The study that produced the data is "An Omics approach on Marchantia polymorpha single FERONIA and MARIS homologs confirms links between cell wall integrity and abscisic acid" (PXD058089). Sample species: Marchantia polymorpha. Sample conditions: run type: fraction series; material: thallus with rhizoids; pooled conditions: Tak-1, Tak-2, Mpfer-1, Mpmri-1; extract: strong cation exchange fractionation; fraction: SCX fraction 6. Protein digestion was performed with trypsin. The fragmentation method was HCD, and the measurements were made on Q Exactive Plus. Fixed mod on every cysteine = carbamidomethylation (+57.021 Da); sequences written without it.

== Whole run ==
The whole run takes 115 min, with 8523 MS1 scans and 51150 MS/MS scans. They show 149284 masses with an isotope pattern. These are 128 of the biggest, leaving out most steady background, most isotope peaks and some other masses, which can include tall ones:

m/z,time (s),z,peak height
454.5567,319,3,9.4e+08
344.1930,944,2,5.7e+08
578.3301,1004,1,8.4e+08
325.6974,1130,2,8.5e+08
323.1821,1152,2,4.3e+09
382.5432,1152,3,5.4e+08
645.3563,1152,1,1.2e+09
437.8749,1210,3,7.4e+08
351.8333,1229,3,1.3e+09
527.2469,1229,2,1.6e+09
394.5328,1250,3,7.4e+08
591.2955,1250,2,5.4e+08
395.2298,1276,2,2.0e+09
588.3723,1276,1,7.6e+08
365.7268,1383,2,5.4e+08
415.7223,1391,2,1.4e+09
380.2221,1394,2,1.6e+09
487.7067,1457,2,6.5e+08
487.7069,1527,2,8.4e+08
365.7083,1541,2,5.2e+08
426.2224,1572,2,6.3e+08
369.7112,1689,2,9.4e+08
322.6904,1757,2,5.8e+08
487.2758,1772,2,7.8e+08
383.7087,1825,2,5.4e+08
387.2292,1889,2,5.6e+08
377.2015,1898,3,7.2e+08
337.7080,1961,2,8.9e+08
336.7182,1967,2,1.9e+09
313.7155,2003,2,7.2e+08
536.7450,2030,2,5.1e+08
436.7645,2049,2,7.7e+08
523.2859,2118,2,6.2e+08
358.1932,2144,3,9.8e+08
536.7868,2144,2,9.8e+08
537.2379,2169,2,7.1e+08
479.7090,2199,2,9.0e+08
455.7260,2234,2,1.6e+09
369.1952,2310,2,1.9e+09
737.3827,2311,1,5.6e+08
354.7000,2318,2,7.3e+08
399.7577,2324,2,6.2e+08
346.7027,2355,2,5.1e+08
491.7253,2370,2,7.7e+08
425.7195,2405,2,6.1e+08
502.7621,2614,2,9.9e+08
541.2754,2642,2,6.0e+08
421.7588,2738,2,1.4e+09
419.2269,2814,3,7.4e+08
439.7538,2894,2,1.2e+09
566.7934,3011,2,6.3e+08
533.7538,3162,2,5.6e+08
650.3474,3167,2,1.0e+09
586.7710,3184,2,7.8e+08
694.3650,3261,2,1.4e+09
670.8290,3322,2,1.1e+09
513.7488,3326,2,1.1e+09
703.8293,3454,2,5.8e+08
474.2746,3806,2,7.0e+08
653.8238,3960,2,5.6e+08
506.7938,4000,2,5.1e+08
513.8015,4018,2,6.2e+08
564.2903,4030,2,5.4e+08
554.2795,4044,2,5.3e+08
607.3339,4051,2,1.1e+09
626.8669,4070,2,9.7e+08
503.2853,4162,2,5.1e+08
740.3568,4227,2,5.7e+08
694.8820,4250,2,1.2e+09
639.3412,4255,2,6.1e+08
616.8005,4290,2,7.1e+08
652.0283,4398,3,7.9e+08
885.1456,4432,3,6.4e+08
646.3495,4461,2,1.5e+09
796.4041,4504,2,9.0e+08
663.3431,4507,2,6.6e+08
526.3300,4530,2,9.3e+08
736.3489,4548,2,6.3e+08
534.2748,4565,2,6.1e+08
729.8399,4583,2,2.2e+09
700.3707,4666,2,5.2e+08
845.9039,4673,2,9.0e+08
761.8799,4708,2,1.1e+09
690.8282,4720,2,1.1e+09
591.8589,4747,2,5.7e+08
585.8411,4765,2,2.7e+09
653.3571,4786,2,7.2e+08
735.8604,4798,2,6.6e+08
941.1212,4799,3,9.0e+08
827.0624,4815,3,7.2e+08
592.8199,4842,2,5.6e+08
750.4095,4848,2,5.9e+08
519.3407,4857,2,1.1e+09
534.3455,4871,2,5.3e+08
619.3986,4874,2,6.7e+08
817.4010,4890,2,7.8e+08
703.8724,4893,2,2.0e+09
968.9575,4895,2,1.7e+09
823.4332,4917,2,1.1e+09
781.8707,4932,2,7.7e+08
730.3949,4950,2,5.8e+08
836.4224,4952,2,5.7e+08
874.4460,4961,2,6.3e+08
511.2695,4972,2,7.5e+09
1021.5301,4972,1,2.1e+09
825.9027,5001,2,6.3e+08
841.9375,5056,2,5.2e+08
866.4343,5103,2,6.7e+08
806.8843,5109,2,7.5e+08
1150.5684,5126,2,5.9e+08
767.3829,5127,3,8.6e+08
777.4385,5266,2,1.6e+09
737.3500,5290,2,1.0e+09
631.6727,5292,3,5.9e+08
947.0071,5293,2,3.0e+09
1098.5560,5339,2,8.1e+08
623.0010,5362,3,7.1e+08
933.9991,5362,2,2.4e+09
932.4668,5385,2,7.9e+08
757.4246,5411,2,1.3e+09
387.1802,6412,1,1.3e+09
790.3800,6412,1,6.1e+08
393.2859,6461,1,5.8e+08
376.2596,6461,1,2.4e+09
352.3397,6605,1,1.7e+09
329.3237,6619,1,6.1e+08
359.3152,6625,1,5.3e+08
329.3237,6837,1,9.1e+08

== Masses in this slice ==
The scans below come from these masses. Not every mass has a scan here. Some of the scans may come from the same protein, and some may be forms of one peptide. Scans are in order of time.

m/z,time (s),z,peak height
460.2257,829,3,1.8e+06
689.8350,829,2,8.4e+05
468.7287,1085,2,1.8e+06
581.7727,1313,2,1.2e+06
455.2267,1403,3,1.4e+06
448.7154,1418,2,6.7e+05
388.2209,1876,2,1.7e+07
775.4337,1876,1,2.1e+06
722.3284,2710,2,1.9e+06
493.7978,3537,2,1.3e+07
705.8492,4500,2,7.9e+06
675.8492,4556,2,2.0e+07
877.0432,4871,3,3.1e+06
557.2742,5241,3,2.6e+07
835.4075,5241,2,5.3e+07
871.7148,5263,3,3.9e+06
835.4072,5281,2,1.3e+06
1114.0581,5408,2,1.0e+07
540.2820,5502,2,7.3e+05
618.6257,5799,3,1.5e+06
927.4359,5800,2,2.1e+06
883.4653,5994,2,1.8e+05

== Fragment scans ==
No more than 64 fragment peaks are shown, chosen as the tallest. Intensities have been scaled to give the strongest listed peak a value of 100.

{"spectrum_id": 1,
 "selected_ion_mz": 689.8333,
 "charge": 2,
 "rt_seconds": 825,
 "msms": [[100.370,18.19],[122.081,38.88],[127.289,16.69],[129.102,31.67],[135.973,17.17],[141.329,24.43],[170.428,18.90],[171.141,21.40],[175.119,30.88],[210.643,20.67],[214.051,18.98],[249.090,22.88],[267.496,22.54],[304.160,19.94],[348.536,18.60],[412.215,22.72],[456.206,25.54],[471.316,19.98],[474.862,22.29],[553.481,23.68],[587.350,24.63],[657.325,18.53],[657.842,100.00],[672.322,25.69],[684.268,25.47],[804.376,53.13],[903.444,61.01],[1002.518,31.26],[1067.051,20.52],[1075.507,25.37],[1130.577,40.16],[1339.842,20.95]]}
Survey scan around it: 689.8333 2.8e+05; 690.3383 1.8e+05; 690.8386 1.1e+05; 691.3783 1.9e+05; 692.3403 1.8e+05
Putative peptide: TM(ox)QVVNEKEER (0.99)
Protein: Uncharacterized protein (AXG93_2507s1200, A0A176W5J6)
Interpreted peaks:
mz,ion
175.119,y1
249.090,b2
304.160,y2
412.215,b4-CH4SO
672.322,y5-H2O
804.376,y6
903.444,y7
1002.518,y8
1075.507,b9
1130.577,y9

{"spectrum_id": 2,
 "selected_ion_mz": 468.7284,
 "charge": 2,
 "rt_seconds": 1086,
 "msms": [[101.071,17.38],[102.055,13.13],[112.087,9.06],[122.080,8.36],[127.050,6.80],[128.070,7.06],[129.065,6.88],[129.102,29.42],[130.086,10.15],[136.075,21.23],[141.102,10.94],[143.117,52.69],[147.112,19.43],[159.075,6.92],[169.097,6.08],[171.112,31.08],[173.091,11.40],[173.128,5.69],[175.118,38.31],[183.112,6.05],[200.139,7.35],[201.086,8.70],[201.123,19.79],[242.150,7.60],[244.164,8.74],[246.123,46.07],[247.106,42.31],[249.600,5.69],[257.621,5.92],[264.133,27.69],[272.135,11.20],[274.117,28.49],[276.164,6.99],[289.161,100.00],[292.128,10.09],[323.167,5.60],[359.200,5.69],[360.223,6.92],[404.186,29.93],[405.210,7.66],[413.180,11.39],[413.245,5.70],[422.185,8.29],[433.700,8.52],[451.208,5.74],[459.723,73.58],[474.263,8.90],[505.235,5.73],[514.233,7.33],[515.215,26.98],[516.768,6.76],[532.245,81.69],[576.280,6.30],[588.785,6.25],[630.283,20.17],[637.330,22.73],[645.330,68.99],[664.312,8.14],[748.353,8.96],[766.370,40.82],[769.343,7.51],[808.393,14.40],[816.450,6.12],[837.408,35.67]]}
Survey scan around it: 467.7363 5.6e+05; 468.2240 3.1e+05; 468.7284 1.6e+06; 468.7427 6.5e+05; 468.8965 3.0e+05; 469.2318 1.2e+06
Putative peptide: QYIQDNR (0.99)
Protein: Uncharacterized protein (AXG93_2507s1200, A0A176W5J6)
Interpreted peaks:
mz,ion
101.071,a1
112.087,Imm-R-NH3
136.075,Imm-Y
175.118,y1
242.150,int. IQ
257.621,y4-H2O^2
264.133,a2
272.135,y2-NH3
274.117,b2-H2O
289.161,y2
292.128,b2
323.167,y5^2
404.186,y3
405.210,b3
459.723,parent-H2O^2
514.233,y4-H2O
515.215,y4-NH3
532.245,y4
630.283,b5-H2O
645.330,y5
808.393,y6

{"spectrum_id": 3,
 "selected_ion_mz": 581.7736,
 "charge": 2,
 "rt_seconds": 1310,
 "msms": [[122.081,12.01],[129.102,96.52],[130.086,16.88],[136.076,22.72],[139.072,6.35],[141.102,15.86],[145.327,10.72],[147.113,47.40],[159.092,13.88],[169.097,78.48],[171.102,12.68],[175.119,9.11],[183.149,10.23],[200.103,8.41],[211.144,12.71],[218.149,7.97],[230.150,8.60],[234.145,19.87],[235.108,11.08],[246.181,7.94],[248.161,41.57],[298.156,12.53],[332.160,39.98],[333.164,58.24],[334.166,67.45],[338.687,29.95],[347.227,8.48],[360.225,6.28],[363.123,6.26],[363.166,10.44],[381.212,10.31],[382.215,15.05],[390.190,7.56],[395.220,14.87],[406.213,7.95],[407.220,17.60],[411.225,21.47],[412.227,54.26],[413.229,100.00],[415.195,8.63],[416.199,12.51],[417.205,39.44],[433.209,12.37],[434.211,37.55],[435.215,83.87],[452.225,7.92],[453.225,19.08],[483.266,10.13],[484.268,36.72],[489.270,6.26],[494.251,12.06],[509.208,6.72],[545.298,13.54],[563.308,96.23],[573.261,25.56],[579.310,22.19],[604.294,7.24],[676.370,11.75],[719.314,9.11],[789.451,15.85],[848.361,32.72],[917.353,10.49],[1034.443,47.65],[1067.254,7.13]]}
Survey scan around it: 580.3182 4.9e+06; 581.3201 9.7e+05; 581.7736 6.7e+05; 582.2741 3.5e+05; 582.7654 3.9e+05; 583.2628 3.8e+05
Putative peptide: KWEDDENVK (0.99)
Protein: 3-hydroxyisobutyryl-CoA hydrolase (AXG93_1615s1330, A0A176VUK5)
Interpreted peaks:
mz,ion
129.102,y1-H2O
130.086,y1-NH3
147.113,y1
159.092,Imm-W
246.181,y2
298.156,b2-NH3
360.225,y3
489.270,y4
509.208,y8-NH3^2
573.261,parent-NH3^2
604.294,y5
719.314,y6
848.361,y7
917.353,b7
1034.443,y8

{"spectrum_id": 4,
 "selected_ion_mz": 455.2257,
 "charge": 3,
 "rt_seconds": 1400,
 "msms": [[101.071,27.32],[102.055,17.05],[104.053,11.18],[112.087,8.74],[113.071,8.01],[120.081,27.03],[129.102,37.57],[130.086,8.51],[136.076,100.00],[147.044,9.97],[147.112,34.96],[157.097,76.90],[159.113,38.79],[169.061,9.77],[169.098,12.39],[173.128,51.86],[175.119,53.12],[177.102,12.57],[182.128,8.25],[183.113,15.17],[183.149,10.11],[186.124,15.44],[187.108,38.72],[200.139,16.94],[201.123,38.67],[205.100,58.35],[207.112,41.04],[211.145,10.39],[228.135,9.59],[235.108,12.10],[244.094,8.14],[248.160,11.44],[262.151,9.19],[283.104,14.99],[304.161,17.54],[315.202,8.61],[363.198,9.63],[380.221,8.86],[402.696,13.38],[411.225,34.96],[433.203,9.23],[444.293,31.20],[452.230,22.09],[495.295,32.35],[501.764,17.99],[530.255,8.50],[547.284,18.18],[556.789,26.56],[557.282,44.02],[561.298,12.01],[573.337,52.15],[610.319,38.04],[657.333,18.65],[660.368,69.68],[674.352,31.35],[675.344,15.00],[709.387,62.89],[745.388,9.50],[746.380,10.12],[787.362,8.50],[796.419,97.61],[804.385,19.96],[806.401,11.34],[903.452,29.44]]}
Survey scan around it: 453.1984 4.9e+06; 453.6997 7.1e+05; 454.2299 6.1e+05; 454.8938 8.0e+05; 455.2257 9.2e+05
Putative peptide: TMQVVNEKEER with an M+1 precursor (0.85); else TMQ(deam)VVNEKEER (0.05)
Either deamidation, or the instrument picked a heavier isotope.
Protein: Uncharacterized protein (AXG93_2507s1200, A0A176W5J6)
Interpreted peaks, taking the likeliest candidate:
mz,ion
101.071,Imm-Q
102.055,Imm-E
104.053,Imm-M
112.087,Imm-R-NH3
175.119,y1
205.100,a2
304.161,y2
402.696,y6^2
433.203,y3
452.230,y7^2
501.764,y8^2
530.255,b9^2
556.789,y9-H2O^2
557.282,y9-NH3^2
561.298,y4
787.362,y6-NH3
804.385,y6
903.452,y7

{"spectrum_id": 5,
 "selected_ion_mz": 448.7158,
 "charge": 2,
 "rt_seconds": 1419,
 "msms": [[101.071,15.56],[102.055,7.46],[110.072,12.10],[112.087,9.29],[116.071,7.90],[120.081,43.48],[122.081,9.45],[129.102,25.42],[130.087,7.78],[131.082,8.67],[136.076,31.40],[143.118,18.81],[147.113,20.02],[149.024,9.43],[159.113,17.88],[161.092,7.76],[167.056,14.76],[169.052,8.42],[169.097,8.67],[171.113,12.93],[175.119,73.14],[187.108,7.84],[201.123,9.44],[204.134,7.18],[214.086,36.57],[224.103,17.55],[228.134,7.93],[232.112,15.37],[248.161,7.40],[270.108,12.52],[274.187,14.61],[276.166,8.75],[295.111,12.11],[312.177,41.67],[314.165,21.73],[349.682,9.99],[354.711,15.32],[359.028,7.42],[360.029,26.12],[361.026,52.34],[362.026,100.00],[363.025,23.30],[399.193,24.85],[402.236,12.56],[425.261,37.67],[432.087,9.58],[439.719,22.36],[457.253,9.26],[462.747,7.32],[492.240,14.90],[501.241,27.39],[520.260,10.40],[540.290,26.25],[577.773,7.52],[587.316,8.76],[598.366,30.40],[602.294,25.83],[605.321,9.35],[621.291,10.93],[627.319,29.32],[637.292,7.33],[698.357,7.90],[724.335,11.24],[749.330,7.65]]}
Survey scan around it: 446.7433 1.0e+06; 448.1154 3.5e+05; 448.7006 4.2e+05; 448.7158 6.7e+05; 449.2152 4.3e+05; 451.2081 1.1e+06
Putative peptide: (pyro)-QSASDLHR (0.99)
Protein: RNA helicase (AXG93_1923s1700, A0A176VDJ7)
Interpreted peaks:
mz,ion
101.071,Imm-Q
110.072,Imm-H
112.087,Imm-R-NH3
175.119,y1
270.108,b3
312.177,y2
314.165,y5^2
349.682,y6^2
425.261,y3
540.290,y4
627.319,y5
698.357,y6

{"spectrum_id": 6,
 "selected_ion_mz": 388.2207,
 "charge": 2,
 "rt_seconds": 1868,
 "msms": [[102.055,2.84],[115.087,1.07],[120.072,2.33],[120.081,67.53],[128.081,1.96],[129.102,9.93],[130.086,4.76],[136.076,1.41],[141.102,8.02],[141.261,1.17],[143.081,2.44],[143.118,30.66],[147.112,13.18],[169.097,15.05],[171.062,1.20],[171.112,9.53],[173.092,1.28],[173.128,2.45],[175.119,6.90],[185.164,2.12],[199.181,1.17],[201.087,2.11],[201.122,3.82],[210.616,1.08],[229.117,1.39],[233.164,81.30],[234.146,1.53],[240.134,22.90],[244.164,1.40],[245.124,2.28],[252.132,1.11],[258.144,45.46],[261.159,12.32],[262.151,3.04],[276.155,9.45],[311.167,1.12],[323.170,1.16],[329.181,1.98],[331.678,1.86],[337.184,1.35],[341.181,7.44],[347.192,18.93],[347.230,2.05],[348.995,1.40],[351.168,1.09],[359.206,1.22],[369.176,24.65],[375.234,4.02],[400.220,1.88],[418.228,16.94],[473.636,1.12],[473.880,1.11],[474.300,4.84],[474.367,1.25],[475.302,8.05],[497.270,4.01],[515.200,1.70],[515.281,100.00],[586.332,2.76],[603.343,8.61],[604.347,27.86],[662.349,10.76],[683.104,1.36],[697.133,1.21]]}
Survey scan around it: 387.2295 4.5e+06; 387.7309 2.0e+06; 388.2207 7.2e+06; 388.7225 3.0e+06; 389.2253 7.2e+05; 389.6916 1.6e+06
Putative peptide: IFPAAEK (0.99)
Protein: RNA helicase (AXG93_1923s1700, A0A176VDJ7)
Interpreted peaks:
mz,ion
102.055,Imm-E
115.087,int. AA-CO
120.081,Imm-F
129.102,y1-H2O
130.086,y1-NH3
141.102,int. PA-CO
143.081,int. AA
147.112,y1
169.097,int. PA
173.092,int. AE-CO
201.087,int. AE
233.164,a2
240.134,int. PAA
258.144,y5^2
261.159,b2
276.155,y2
329.181,y3-H2O
331.678,y6^2
347.192,y3
369.176,int. PAAE
400.220,y4-H2O
418.228,y4
497.270,y5-H2O
515.281,y5
662.349,y6

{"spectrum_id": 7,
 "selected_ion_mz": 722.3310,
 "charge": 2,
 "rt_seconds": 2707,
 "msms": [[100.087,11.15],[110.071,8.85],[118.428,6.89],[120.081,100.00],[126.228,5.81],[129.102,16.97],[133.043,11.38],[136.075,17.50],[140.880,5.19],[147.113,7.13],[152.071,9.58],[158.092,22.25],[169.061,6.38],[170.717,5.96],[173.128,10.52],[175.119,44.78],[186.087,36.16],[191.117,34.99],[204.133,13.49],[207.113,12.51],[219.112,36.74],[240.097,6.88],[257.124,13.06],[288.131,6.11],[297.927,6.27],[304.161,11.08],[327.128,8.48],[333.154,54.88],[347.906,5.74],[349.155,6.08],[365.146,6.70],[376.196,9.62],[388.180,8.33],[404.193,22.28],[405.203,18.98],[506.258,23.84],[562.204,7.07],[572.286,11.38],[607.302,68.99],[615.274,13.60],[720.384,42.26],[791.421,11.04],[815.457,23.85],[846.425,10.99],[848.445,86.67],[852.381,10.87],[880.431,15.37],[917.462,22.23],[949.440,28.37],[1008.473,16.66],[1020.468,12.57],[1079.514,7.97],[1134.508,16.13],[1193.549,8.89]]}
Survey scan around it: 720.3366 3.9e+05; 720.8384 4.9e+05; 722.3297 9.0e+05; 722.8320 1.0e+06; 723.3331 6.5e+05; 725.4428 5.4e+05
Putative peptide: none found

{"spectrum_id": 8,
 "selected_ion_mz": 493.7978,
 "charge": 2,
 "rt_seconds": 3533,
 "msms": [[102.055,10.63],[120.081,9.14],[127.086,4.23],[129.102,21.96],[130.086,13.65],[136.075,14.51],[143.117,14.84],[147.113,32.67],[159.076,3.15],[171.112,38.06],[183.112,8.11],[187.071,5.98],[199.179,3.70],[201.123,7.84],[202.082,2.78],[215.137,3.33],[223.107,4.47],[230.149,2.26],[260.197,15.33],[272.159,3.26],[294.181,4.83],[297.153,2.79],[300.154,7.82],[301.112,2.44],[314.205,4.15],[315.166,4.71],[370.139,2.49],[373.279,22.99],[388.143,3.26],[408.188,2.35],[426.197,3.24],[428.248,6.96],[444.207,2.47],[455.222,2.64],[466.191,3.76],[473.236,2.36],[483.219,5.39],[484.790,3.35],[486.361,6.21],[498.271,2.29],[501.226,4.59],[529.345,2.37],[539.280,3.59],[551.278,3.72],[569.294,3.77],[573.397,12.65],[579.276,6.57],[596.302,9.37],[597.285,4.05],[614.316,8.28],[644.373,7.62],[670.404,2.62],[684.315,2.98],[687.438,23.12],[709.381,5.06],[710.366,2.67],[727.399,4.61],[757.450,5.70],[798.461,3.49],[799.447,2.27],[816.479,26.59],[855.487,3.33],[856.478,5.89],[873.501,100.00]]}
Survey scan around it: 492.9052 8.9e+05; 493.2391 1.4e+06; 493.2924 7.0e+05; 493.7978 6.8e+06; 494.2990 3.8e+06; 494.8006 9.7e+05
Putative peptide: LGENSILIK (0.99)
Protein: 3-hydroxyisobutyryl-CoA hydrolase (AXG93_1615s1330, A0A176VUK5)
Interpreted peaks:
mz,ion
102.055,Imm-E
129.102,y1-H2O
130.086,y1-NH3
143.117,a2
147.113,y1
159.076,int. GE-CO
171.112,b2
183.112,int. SI-H2O
187.071,int. GE
201.123,int. SI
202.082,int. NS
260.197,y2
272.159,a3
297.153,int. NSI-H2O
300.154,b3
301.112,int. GEN
314.205,int. SIL
315.166,int. NSI
373.279,y3
388.143,int. GENS
428.248,y8-H2O^2
444.207,int. ENSI
473.236,a5
483.219,b5-H2O
484.790,parent-H2O^2
486.361,y4
501.226,b5
573.397,y5
596.302,b6-H2O
597.285,b6-NH3
614.316,b6
670.404,y6-NH3
687.438,y6
709.381,b7-H2O
710.366,b7-NH3
727.399,b7
798.461,y7-H2O
799.447,y7-NH3
816.479,y7
855.487,y8-H2O
856.478,y8-NH3
873.501,y8

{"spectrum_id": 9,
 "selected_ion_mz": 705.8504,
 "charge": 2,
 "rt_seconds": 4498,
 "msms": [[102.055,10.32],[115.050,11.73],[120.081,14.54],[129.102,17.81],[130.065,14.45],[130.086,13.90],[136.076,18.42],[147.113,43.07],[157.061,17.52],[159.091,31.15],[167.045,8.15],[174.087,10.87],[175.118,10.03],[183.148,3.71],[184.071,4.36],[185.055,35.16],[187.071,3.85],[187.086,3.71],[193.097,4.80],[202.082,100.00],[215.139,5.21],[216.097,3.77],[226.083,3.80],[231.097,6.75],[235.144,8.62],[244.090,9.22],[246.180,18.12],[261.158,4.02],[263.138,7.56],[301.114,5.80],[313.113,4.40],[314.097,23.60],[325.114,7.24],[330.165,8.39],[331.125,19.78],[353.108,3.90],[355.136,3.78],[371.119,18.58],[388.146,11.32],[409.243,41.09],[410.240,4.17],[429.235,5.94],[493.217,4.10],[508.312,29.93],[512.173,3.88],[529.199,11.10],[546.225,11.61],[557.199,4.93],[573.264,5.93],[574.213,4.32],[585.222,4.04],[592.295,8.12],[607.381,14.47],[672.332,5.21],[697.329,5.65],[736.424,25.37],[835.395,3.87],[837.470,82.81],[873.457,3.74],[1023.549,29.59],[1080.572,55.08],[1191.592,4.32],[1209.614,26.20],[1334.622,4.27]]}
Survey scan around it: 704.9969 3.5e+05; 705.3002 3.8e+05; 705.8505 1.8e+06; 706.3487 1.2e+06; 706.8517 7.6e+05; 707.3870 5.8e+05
Putative peptide: SNEGWTEVVYVK (0.99)
Protein: 3-hydroxyisobutyryl-CoA hydrolase (AXG93_1615s1330, A0A176VUK5)
Interpreted peaks:
mz,ion
102.055,Imm-E
129.102,y1-H2O
130.086,y1-NH3
136.076,Imm-Y
147.113,y1
159.091,Imm-W
174.087,a2
184.071,b2-H2O
185.055,b2-NH3
187.071,int. EG
202.082,b2
216.097,int. NE-CO
226.083,int. NE-H2O
231.097,int. TE
235.144,int. VY-CO
244.090,int. NE
246.180,y2
263.138,int. VY
301.114,int. NEG
313.113,b3-H2O
314.097,b3-NH3
330.165,int. TEV
331.125,b3
371.119,b4-NH3
388.146,b4
409.243,y3
429.235,int. TEVV
508.312,y4
557.199,b5-NH3
607.381,y5
697.329,parent-NH3^2
736.424,y6
837.470,y7
1023.549,y8
1080.572,y9
1209.614,y10

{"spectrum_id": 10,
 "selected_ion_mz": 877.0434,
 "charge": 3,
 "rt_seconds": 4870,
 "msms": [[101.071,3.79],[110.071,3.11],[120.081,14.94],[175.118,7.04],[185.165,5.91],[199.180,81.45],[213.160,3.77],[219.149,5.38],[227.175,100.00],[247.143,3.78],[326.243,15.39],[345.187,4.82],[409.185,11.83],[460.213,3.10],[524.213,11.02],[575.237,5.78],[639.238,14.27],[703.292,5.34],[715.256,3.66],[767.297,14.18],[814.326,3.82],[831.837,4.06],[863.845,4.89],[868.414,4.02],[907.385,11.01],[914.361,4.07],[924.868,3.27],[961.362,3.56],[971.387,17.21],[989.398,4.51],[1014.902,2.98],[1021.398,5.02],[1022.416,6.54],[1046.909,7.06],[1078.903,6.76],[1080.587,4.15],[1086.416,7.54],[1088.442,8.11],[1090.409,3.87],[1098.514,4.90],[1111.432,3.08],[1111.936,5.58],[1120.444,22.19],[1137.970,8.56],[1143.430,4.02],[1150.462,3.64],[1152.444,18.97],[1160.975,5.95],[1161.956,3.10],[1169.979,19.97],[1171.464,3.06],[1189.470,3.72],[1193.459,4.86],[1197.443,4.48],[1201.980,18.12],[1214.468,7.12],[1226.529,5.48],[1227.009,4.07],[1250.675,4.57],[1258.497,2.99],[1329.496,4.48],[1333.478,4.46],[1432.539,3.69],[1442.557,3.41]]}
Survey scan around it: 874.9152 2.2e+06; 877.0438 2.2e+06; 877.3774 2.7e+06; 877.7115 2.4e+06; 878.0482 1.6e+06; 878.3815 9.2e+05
Putative peptide: ILVFDEADHM(ox)LDQDGFQDDSM(ox)R (0.99)
Protein: RNA helicase (AXG93_1923s1700, A0A176VDJ7)
Interpreted peaks:
mz,ion
101.071,Imm-Q
110.071,Imm-H
120.081,Imm-F
175.118,y1
185.165,int. LV-CO
199.180,a2
213.160,int. LV
219.149,int. VF-CO
227.175,b2
247.143,int. VF
326.243,b3
345.187,y3-CH4SO
409.185,y3
460.213,y4-CH4SO
524.213,y4
575.237,y5-CH4SO
639.238,y5
767.297,y6
831.837,y14-CH4SO^2
863.845,y14^2
907.385,y8-CH4SO
914.361,y7
971.387,y8
989.398,y17-CH4SO^2
1021.398,y17^2
1022.416,y9-CH4SO
1046.909,y18-CH4SO^2
1078.903,y18^2
1086.416,y9
1120.444,y19-CH4SO^2
1143.430,y19-H2O^2
1152.444,y19^2
1169.979,y20-CH4SO^2
1193.459,y20-NH3^2
1197.443,y10-NH3
1201.980,y20^2
1214.468,y10
1329.496,y11

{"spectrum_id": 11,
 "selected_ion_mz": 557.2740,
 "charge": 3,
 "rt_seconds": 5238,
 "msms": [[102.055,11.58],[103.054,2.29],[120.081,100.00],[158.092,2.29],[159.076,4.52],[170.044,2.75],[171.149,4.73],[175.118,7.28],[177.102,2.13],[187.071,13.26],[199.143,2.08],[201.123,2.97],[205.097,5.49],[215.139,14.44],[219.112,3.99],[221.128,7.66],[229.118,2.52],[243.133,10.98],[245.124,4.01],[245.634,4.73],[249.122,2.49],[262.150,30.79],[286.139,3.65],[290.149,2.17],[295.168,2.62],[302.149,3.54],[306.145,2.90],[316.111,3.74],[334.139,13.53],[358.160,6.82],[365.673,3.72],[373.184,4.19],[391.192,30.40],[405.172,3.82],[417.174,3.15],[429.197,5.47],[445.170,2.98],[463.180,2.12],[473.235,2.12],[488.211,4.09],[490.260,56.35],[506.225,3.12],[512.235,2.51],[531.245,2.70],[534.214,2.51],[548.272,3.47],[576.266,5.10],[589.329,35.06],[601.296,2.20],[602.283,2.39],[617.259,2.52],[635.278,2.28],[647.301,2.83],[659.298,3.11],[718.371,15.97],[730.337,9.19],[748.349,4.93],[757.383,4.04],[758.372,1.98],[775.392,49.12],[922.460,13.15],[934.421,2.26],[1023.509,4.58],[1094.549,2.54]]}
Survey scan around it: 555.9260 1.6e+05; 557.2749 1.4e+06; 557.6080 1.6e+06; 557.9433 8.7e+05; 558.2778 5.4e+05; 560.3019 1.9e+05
Putative peptide: LEDAFATFGEVVESR (0.99)
Protein: RRM domain-containing protein (AXG93_2227s1080, A0A176W0Y2)
Interpreted peaks:
mz,ion
102.055,Imm-E
120.081,Imm-F
158.092,y1-NH3
159.076,int. DA-CO
171.149,int. VV-CO
175.118,y1
177.102,int. FG-CO
187.071,int. DA
199.143,int. VV
201.123,int. EV-CO
205.097,int. FG
215.139,a2
219.112,int. AF
221.128,int. TF-CO
229.118,int. EV
243.133,b2
245.124,y2-NH3
245.634,y4^2
249.122,int. TF
262.150,y2
286.139,int. GEV
290.149,int. AFA
295.168,y5^2
306.145,int. TFG
316.111,int. EDA
334.139,int. DAF
358.160,b3
373.184,y3-H2O
391.192,y3
429.197,b4
463.180,int. EDAF
473.235,y4-NH3
490.260,y4
548.272,a5
576.266,b5
589.329,y5
647.301,b6
718.371,y6
730.337,b7-H2O
748.349,b7
757.383,y7-H2O
758.372,y7-NH3
775.392,y7
922.460,y8
934.421,b9-H2O
1023.509,y9
1094.549,y10

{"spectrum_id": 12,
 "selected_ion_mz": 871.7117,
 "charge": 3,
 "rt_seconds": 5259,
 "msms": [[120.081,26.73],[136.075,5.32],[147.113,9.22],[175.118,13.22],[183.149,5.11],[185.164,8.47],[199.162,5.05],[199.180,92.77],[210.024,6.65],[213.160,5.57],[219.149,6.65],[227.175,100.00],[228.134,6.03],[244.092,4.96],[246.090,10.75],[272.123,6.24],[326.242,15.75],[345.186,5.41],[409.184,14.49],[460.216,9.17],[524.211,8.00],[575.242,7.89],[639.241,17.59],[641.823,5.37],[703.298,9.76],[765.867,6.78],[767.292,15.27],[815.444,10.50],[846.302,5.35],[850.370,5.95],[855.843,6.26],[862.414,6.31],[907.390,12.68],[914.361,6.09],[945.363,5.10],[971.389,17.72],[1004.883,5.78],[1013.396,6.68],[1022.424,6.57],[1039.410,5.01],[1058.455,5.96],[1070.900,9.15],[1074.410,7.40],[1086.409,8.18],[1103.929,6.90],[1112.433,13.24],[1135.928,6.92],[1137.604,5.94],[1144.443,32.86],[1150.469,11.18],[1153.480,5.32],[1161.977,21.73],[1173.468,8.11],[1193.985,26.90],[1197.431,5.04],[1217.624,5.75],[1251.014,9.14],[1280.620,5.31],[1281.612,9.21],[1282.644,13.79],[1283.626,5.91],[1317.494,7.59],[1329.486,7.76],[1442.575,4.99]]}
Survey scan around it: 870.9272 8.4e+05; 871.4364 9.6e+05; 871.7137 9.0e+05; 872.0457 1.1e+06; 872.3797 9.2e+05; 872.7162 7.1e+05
Relative to scan 10, this peptide measures about 16.00 Da lighter. Shared peaks include scan 10's y3, y4, y5, y6, y7, y8, y9 and y11. Moved by the same mass, divided by the ion's charge: scan 10's y14^2 to 855.843, y17^2 to 1013.396, y18^2 to 1070.900, y19^2 to 1144.443, y20^2 to 1193.985.
Putative peptide: ILVFDEADHMLDQDGFQDDSM(ox)R (0.99)
Protein: RNA helicase (AXG93_1923s1700, A0A176VDJ7)
Interpreted peaks:
mz,ion
120.081,Imm-F
175.118,y1
185.164,int. LV-CO
199.180,a2
213.160,int. LV
227.175,b2
244.092,int. DQ
326.242,b3
345.186,y3-CH4SO
409.184,y3
524.211,y4
575.242,y5-CH4SO
639.241,y5
703.298,y6-CH4SO
767.292,y6
850.370,b15^2
855.843,y14^2
907.390,y8-CH4SO
914.361,y7
971.389,y8
1004.883,y17-NH3^2
1013.396,y17^2
1070.900,y18^2
1086.409,y9
1135.928,y19-NH3^2
1144.443,y19^2
1150.469,y10-CH4SO
1161.977,y20-CH4SO^2
1193.985,y20^2
1197.431,y10-NH3
1329.486,y11
1442.575,y12

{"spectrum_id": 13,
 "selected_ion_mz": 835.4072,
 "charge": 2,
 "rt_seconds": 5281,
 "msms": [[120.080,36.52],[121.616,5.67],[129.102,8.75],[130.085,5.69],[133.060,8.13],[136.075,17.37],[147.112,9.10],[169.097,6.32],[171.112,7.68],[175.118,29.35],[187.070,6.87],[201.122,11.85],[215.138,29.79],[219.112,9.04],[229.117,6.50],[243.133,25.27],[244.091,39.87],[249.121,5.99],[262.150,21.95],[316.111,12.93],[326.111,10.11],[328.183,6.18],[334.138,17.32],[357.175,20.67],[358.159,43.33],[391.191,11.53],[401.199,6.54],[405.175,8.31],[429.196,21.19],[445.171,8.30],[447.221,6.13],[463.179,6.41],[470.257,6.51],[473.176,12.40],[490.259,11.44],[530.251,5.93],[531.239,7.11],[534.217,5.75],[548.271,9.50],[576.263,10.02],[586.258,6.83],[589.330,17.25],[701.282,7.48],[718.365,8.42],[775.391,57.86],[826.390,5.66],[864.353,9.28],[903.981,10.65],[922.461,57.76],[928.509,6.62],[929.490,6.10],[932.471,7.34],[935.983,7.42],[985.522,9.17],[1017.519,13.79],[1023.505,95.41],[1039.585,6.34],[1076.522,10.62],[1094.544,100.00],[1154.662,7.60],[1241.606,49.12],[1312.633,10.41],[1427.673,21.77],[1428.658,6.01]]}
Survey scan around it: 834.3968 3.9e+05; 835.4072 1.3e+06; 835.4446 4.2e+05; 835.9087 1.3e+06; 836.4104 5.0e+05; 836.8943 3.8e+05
The same neutral mass as scan 11, at another charge. The peaks in common include scan 11's y3, y4, y5, y6, y7, y8, y9 and y10.
Putative peptide: LEDAFATFGEVVESR (0.99)
Protein: RRM domain-containing protein (AXG93_2227s1080, A0A176W0Y2)
Interpreted peaks:
mz,ion
120.080,Imm-F
175.118,y1
187.070,int. DA
201.122,int. EV-CO
215.138,a2
219.112,int. AF
229.117,int. EV
243.133,b2
249.121,int. TF
262.150,y2
316.111,int. EDA
328.183,int. EVV
334.138,int. DAF
358.159,b3
391.191,y3
401.199,a4
405.175,int. DAFA
429.196,b4
463.179,int. EDAF
490.259,y4
548.271,a5
576.263,b5
589.330,y5
718.365,y6
775.391,y7
826.390,parent-H2O^2
922.461,y8
1023.505,y9
1076.522,y10-H2O
1094.544,y10
1241.606,y11
1427.673,y13

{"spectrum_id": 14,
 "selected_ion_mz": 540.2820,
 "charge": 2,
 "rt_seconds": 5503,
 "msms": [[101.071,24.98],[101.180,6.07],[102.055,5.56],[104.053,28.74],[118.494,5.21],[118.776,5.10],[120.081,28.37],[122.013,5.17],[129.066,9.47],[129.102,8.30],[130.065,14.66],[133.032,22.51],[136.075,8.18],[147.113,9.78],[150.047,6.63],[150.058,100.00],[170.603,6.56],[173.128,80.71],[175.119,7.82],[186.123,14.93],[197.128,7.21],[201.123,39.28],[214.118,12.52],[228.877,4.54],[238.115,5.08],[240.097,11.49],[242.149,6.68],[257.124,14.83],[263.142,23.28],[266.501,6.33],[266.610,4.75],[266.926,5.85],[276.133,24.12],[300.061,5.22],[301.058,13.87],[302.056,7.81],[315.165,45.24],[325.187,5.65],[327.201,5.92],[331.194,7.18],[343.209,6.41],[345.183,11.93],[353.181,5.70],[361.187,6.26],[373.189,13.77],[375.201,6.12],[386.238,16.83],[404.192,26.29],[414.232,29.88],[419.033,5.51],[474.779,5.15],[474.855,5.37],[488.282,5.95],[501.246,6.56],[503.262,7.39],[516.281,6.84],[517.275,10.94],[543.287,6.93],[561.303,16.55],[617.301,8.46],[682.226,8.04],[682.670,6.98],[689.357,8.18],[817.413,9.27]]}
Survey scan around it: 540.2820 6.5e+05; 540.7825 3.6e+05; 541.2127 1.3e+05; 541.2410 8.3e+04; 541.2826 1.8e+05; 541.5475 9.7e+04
Putative peptide: SLNVFQQIM (0.99)
Protein: Uncharacterized protein (AXG93_2507s1200, A0A176W5J6)
Interpreted peaks:
mz,ion
101.071,Imm-Q
104.053,Imm-M
120.081,Imm-F
150.058,y1
173.128,a2
186.123,int. NV-CO
201.123,b2
214.118,int. NV
242.149,int. QI
257.124,int. QQ
263.142,y2
276.133,int. FQ
315.165,b3
327.201,int. LNV
361.187,int. NVF
373.189,y3-H2O
375.201,int. VFQ
386.238,a4
404.192,int. FQQ
414.232,b4
501.246,y4-H2O
503.262,int. VFQQ
517.275,int. FQQI
543.287,b5-H2O
561.303,b5
689.357,b6
817.413,b7

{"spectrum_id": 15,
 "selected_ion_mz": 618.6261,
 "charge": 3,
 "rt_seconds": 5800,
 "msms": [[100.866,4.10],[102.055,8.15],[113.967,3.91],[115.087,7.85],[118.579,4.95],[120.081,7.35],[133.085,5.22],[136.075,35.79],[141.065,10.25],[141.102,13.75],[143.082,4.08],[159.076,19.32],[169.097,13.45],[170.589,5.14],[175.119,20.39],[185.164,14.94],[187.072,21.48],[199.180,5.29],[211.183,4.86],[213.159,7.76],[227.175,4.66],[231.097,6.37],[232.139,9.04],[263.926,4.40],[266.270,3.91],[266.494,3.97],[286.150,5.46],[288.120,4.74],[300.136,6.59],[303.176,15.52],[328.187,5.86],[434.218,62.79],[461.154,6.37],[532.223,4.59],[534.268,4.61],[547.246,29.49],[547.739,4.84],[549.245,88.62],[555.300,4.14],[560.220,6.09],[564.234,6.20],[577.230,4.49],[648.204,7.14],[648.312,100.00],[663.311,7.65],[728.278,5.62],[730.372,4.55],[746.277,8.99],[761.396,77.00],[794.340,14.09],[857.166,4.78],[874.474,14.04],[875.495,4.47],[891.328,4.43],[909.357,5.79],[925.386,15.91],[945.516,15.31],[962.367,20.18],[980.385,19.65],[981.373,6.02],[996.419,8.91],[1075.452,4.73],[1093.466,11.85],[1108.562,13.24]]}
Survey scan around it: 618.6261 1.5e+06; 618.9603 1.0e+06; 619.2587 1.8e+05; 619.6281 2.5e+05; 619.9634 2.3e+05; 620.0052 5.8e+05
Putative peptide: GETEDDVYAILVDMAGR (0.99)
Protein: Uncharacterized protein (AXG93_2507s1200, A0A176W5J6)
Interpreted peaks:
mz,ion
102.055,Imm-E
136.075,Imm-Y
159.076,a2
175.119,y1
185.164,int. LV-CO
187.072,b2
199.180,int. IL-CO
213.159,int. LV
227.175,int. IL
231.097,int. ET
232.139,y2
286.150,y3-NH3
288.120,b3
303.176,y3
328.187,int. LVD
434.218,y4
461.154,int. TEDD
532.223,y5-NH3
549.245,y5
648.312,y6
728.278,b7-H2O
746.277,b7
761.396,y7
874.474,y8
891.328,b8-H2O
909.357,b8
945.516,y9
962.367,b9-H2O
980.385,b9
1075.452,b10-H2O
1093.466,b10
1108.562,y10

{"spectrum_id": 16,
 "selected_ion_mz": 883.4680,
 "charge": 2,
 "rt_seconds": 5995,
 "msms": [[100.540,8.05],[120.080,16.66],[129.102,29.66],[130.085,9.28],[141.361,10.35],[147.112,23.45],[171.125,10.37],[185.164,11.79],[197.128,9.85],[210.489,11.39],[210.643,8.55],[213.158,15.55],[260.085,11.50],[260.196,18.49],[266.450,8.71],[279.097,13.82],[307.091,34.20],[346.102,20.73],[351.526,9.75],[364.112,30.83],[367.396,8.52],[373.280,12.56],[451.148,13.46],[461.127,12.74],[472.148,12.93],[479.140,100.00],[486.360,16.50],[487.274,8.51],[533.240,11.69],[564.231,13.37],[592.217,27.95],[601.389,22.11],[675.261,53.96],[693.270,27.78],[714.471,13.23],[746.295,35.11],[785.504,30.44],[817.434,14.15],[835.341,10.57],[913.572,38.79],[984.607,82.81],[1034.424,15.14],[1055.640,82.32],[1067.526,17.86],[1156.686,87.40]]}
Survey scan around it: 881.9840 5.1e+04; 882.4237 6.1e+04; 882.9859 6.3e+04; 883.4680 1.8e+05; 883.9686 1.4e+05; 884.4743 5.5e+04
Putative peptide: no reliable match

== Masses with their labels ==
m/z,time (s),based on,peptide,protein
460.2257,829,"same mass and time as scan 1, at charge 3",TM(ox)QVVNEKEER,Uncharacterized protein (A0A176W5J6)
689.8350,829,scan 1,TM(ox)QVVNEKEER,Uncharacterized protein (A0A176W5J6)
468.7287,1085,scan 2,QYIQDNR,Uncharacterized protein (A0A176W5J6)
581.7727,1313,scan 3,KWEDDENVK,3-hydroxyisobutyryl-CoA hydrolase (A0A176VUK5)
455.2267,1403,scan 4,TMQVVNEKEER with an M+1 precursor,Uncharacterized protein (A0A176W5J6)
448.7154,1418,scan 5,(pyro)-QSASDLHR,RNA helicase (A0A176VDJ7)
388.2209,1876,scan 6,IFPAAEK,RNA helicase (A0A176VDJ7)
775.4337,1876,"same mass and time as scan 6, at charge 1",IFPAAEK,RNA helicase (A0A176VDJ7)
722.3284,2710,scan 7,no label,-
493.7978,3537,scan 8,LGENSILIK,3-hydroxyisobutyryl-CoA hydrolase (A0A176VUK5)
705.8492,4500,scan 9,SNEGWTEVVYVK,3-hydroxyisobutyryl-CoA hydrolase (A0A176VUK5)
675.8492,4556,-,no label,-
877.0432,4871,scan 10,ILVFDEADHM(ox)LDQDGFQDDSM(ox)R,RNA helicase (A0A176VDJ7)
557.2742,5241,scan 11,LEDAFATFGEVVESR,RRM domain-containing protein (A0A176W0Y2)
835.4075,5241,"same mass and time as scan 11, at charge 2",LEDAFATFGEVVESR,RRM domain-containing protein (A0A176W0Y2)
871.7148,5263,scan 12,ILVFDEADHMLDQDGFQDDSM(ox)R,RNA helicase (A0A176VDJ7)
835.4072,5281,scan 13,LEDAFATFGEVVESR,RRM domain-containing protein (A0A176W0Y2)
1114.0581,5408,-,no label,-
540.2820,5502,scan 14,SLNVFQQIM,Uncharacterized protein (A0A176W5J6)
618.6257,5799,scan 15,GETEDDVYAILVDMAGR,Uncharacterized protein (A0A176W5J6)
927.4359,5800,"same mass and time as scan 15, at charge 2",GETEDDVYAILVDMAGR,Uncharacterized protein (A0A176W5J6)
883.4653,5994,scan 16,no label,-

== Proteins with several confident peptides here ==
- Scans 1, 2, 4, 14 and 15: 4 peptides of Uncharacterized protein (AXG93_2507s1200, A0A176W5J6). These scans cover residues 143-149, 177-204 and 265-273 of its 278 residues.
- Scans 3, 8 and 9: 3 peptides of 3-hydroxyisobutyryl-CoA hydrolase (AXG93_1615s1330, A0A176VUK5). These scans cover residues 55-63, 89-100 and 232-240 of its 396 residues.
- Scans 5, 6, 10 and 12: 3 peptides of RNA helicase (AXG93_1923s1700, A0A176VDJ7). These scans cover residues 295-316, 388-394 and 406-413 of its 548 residues.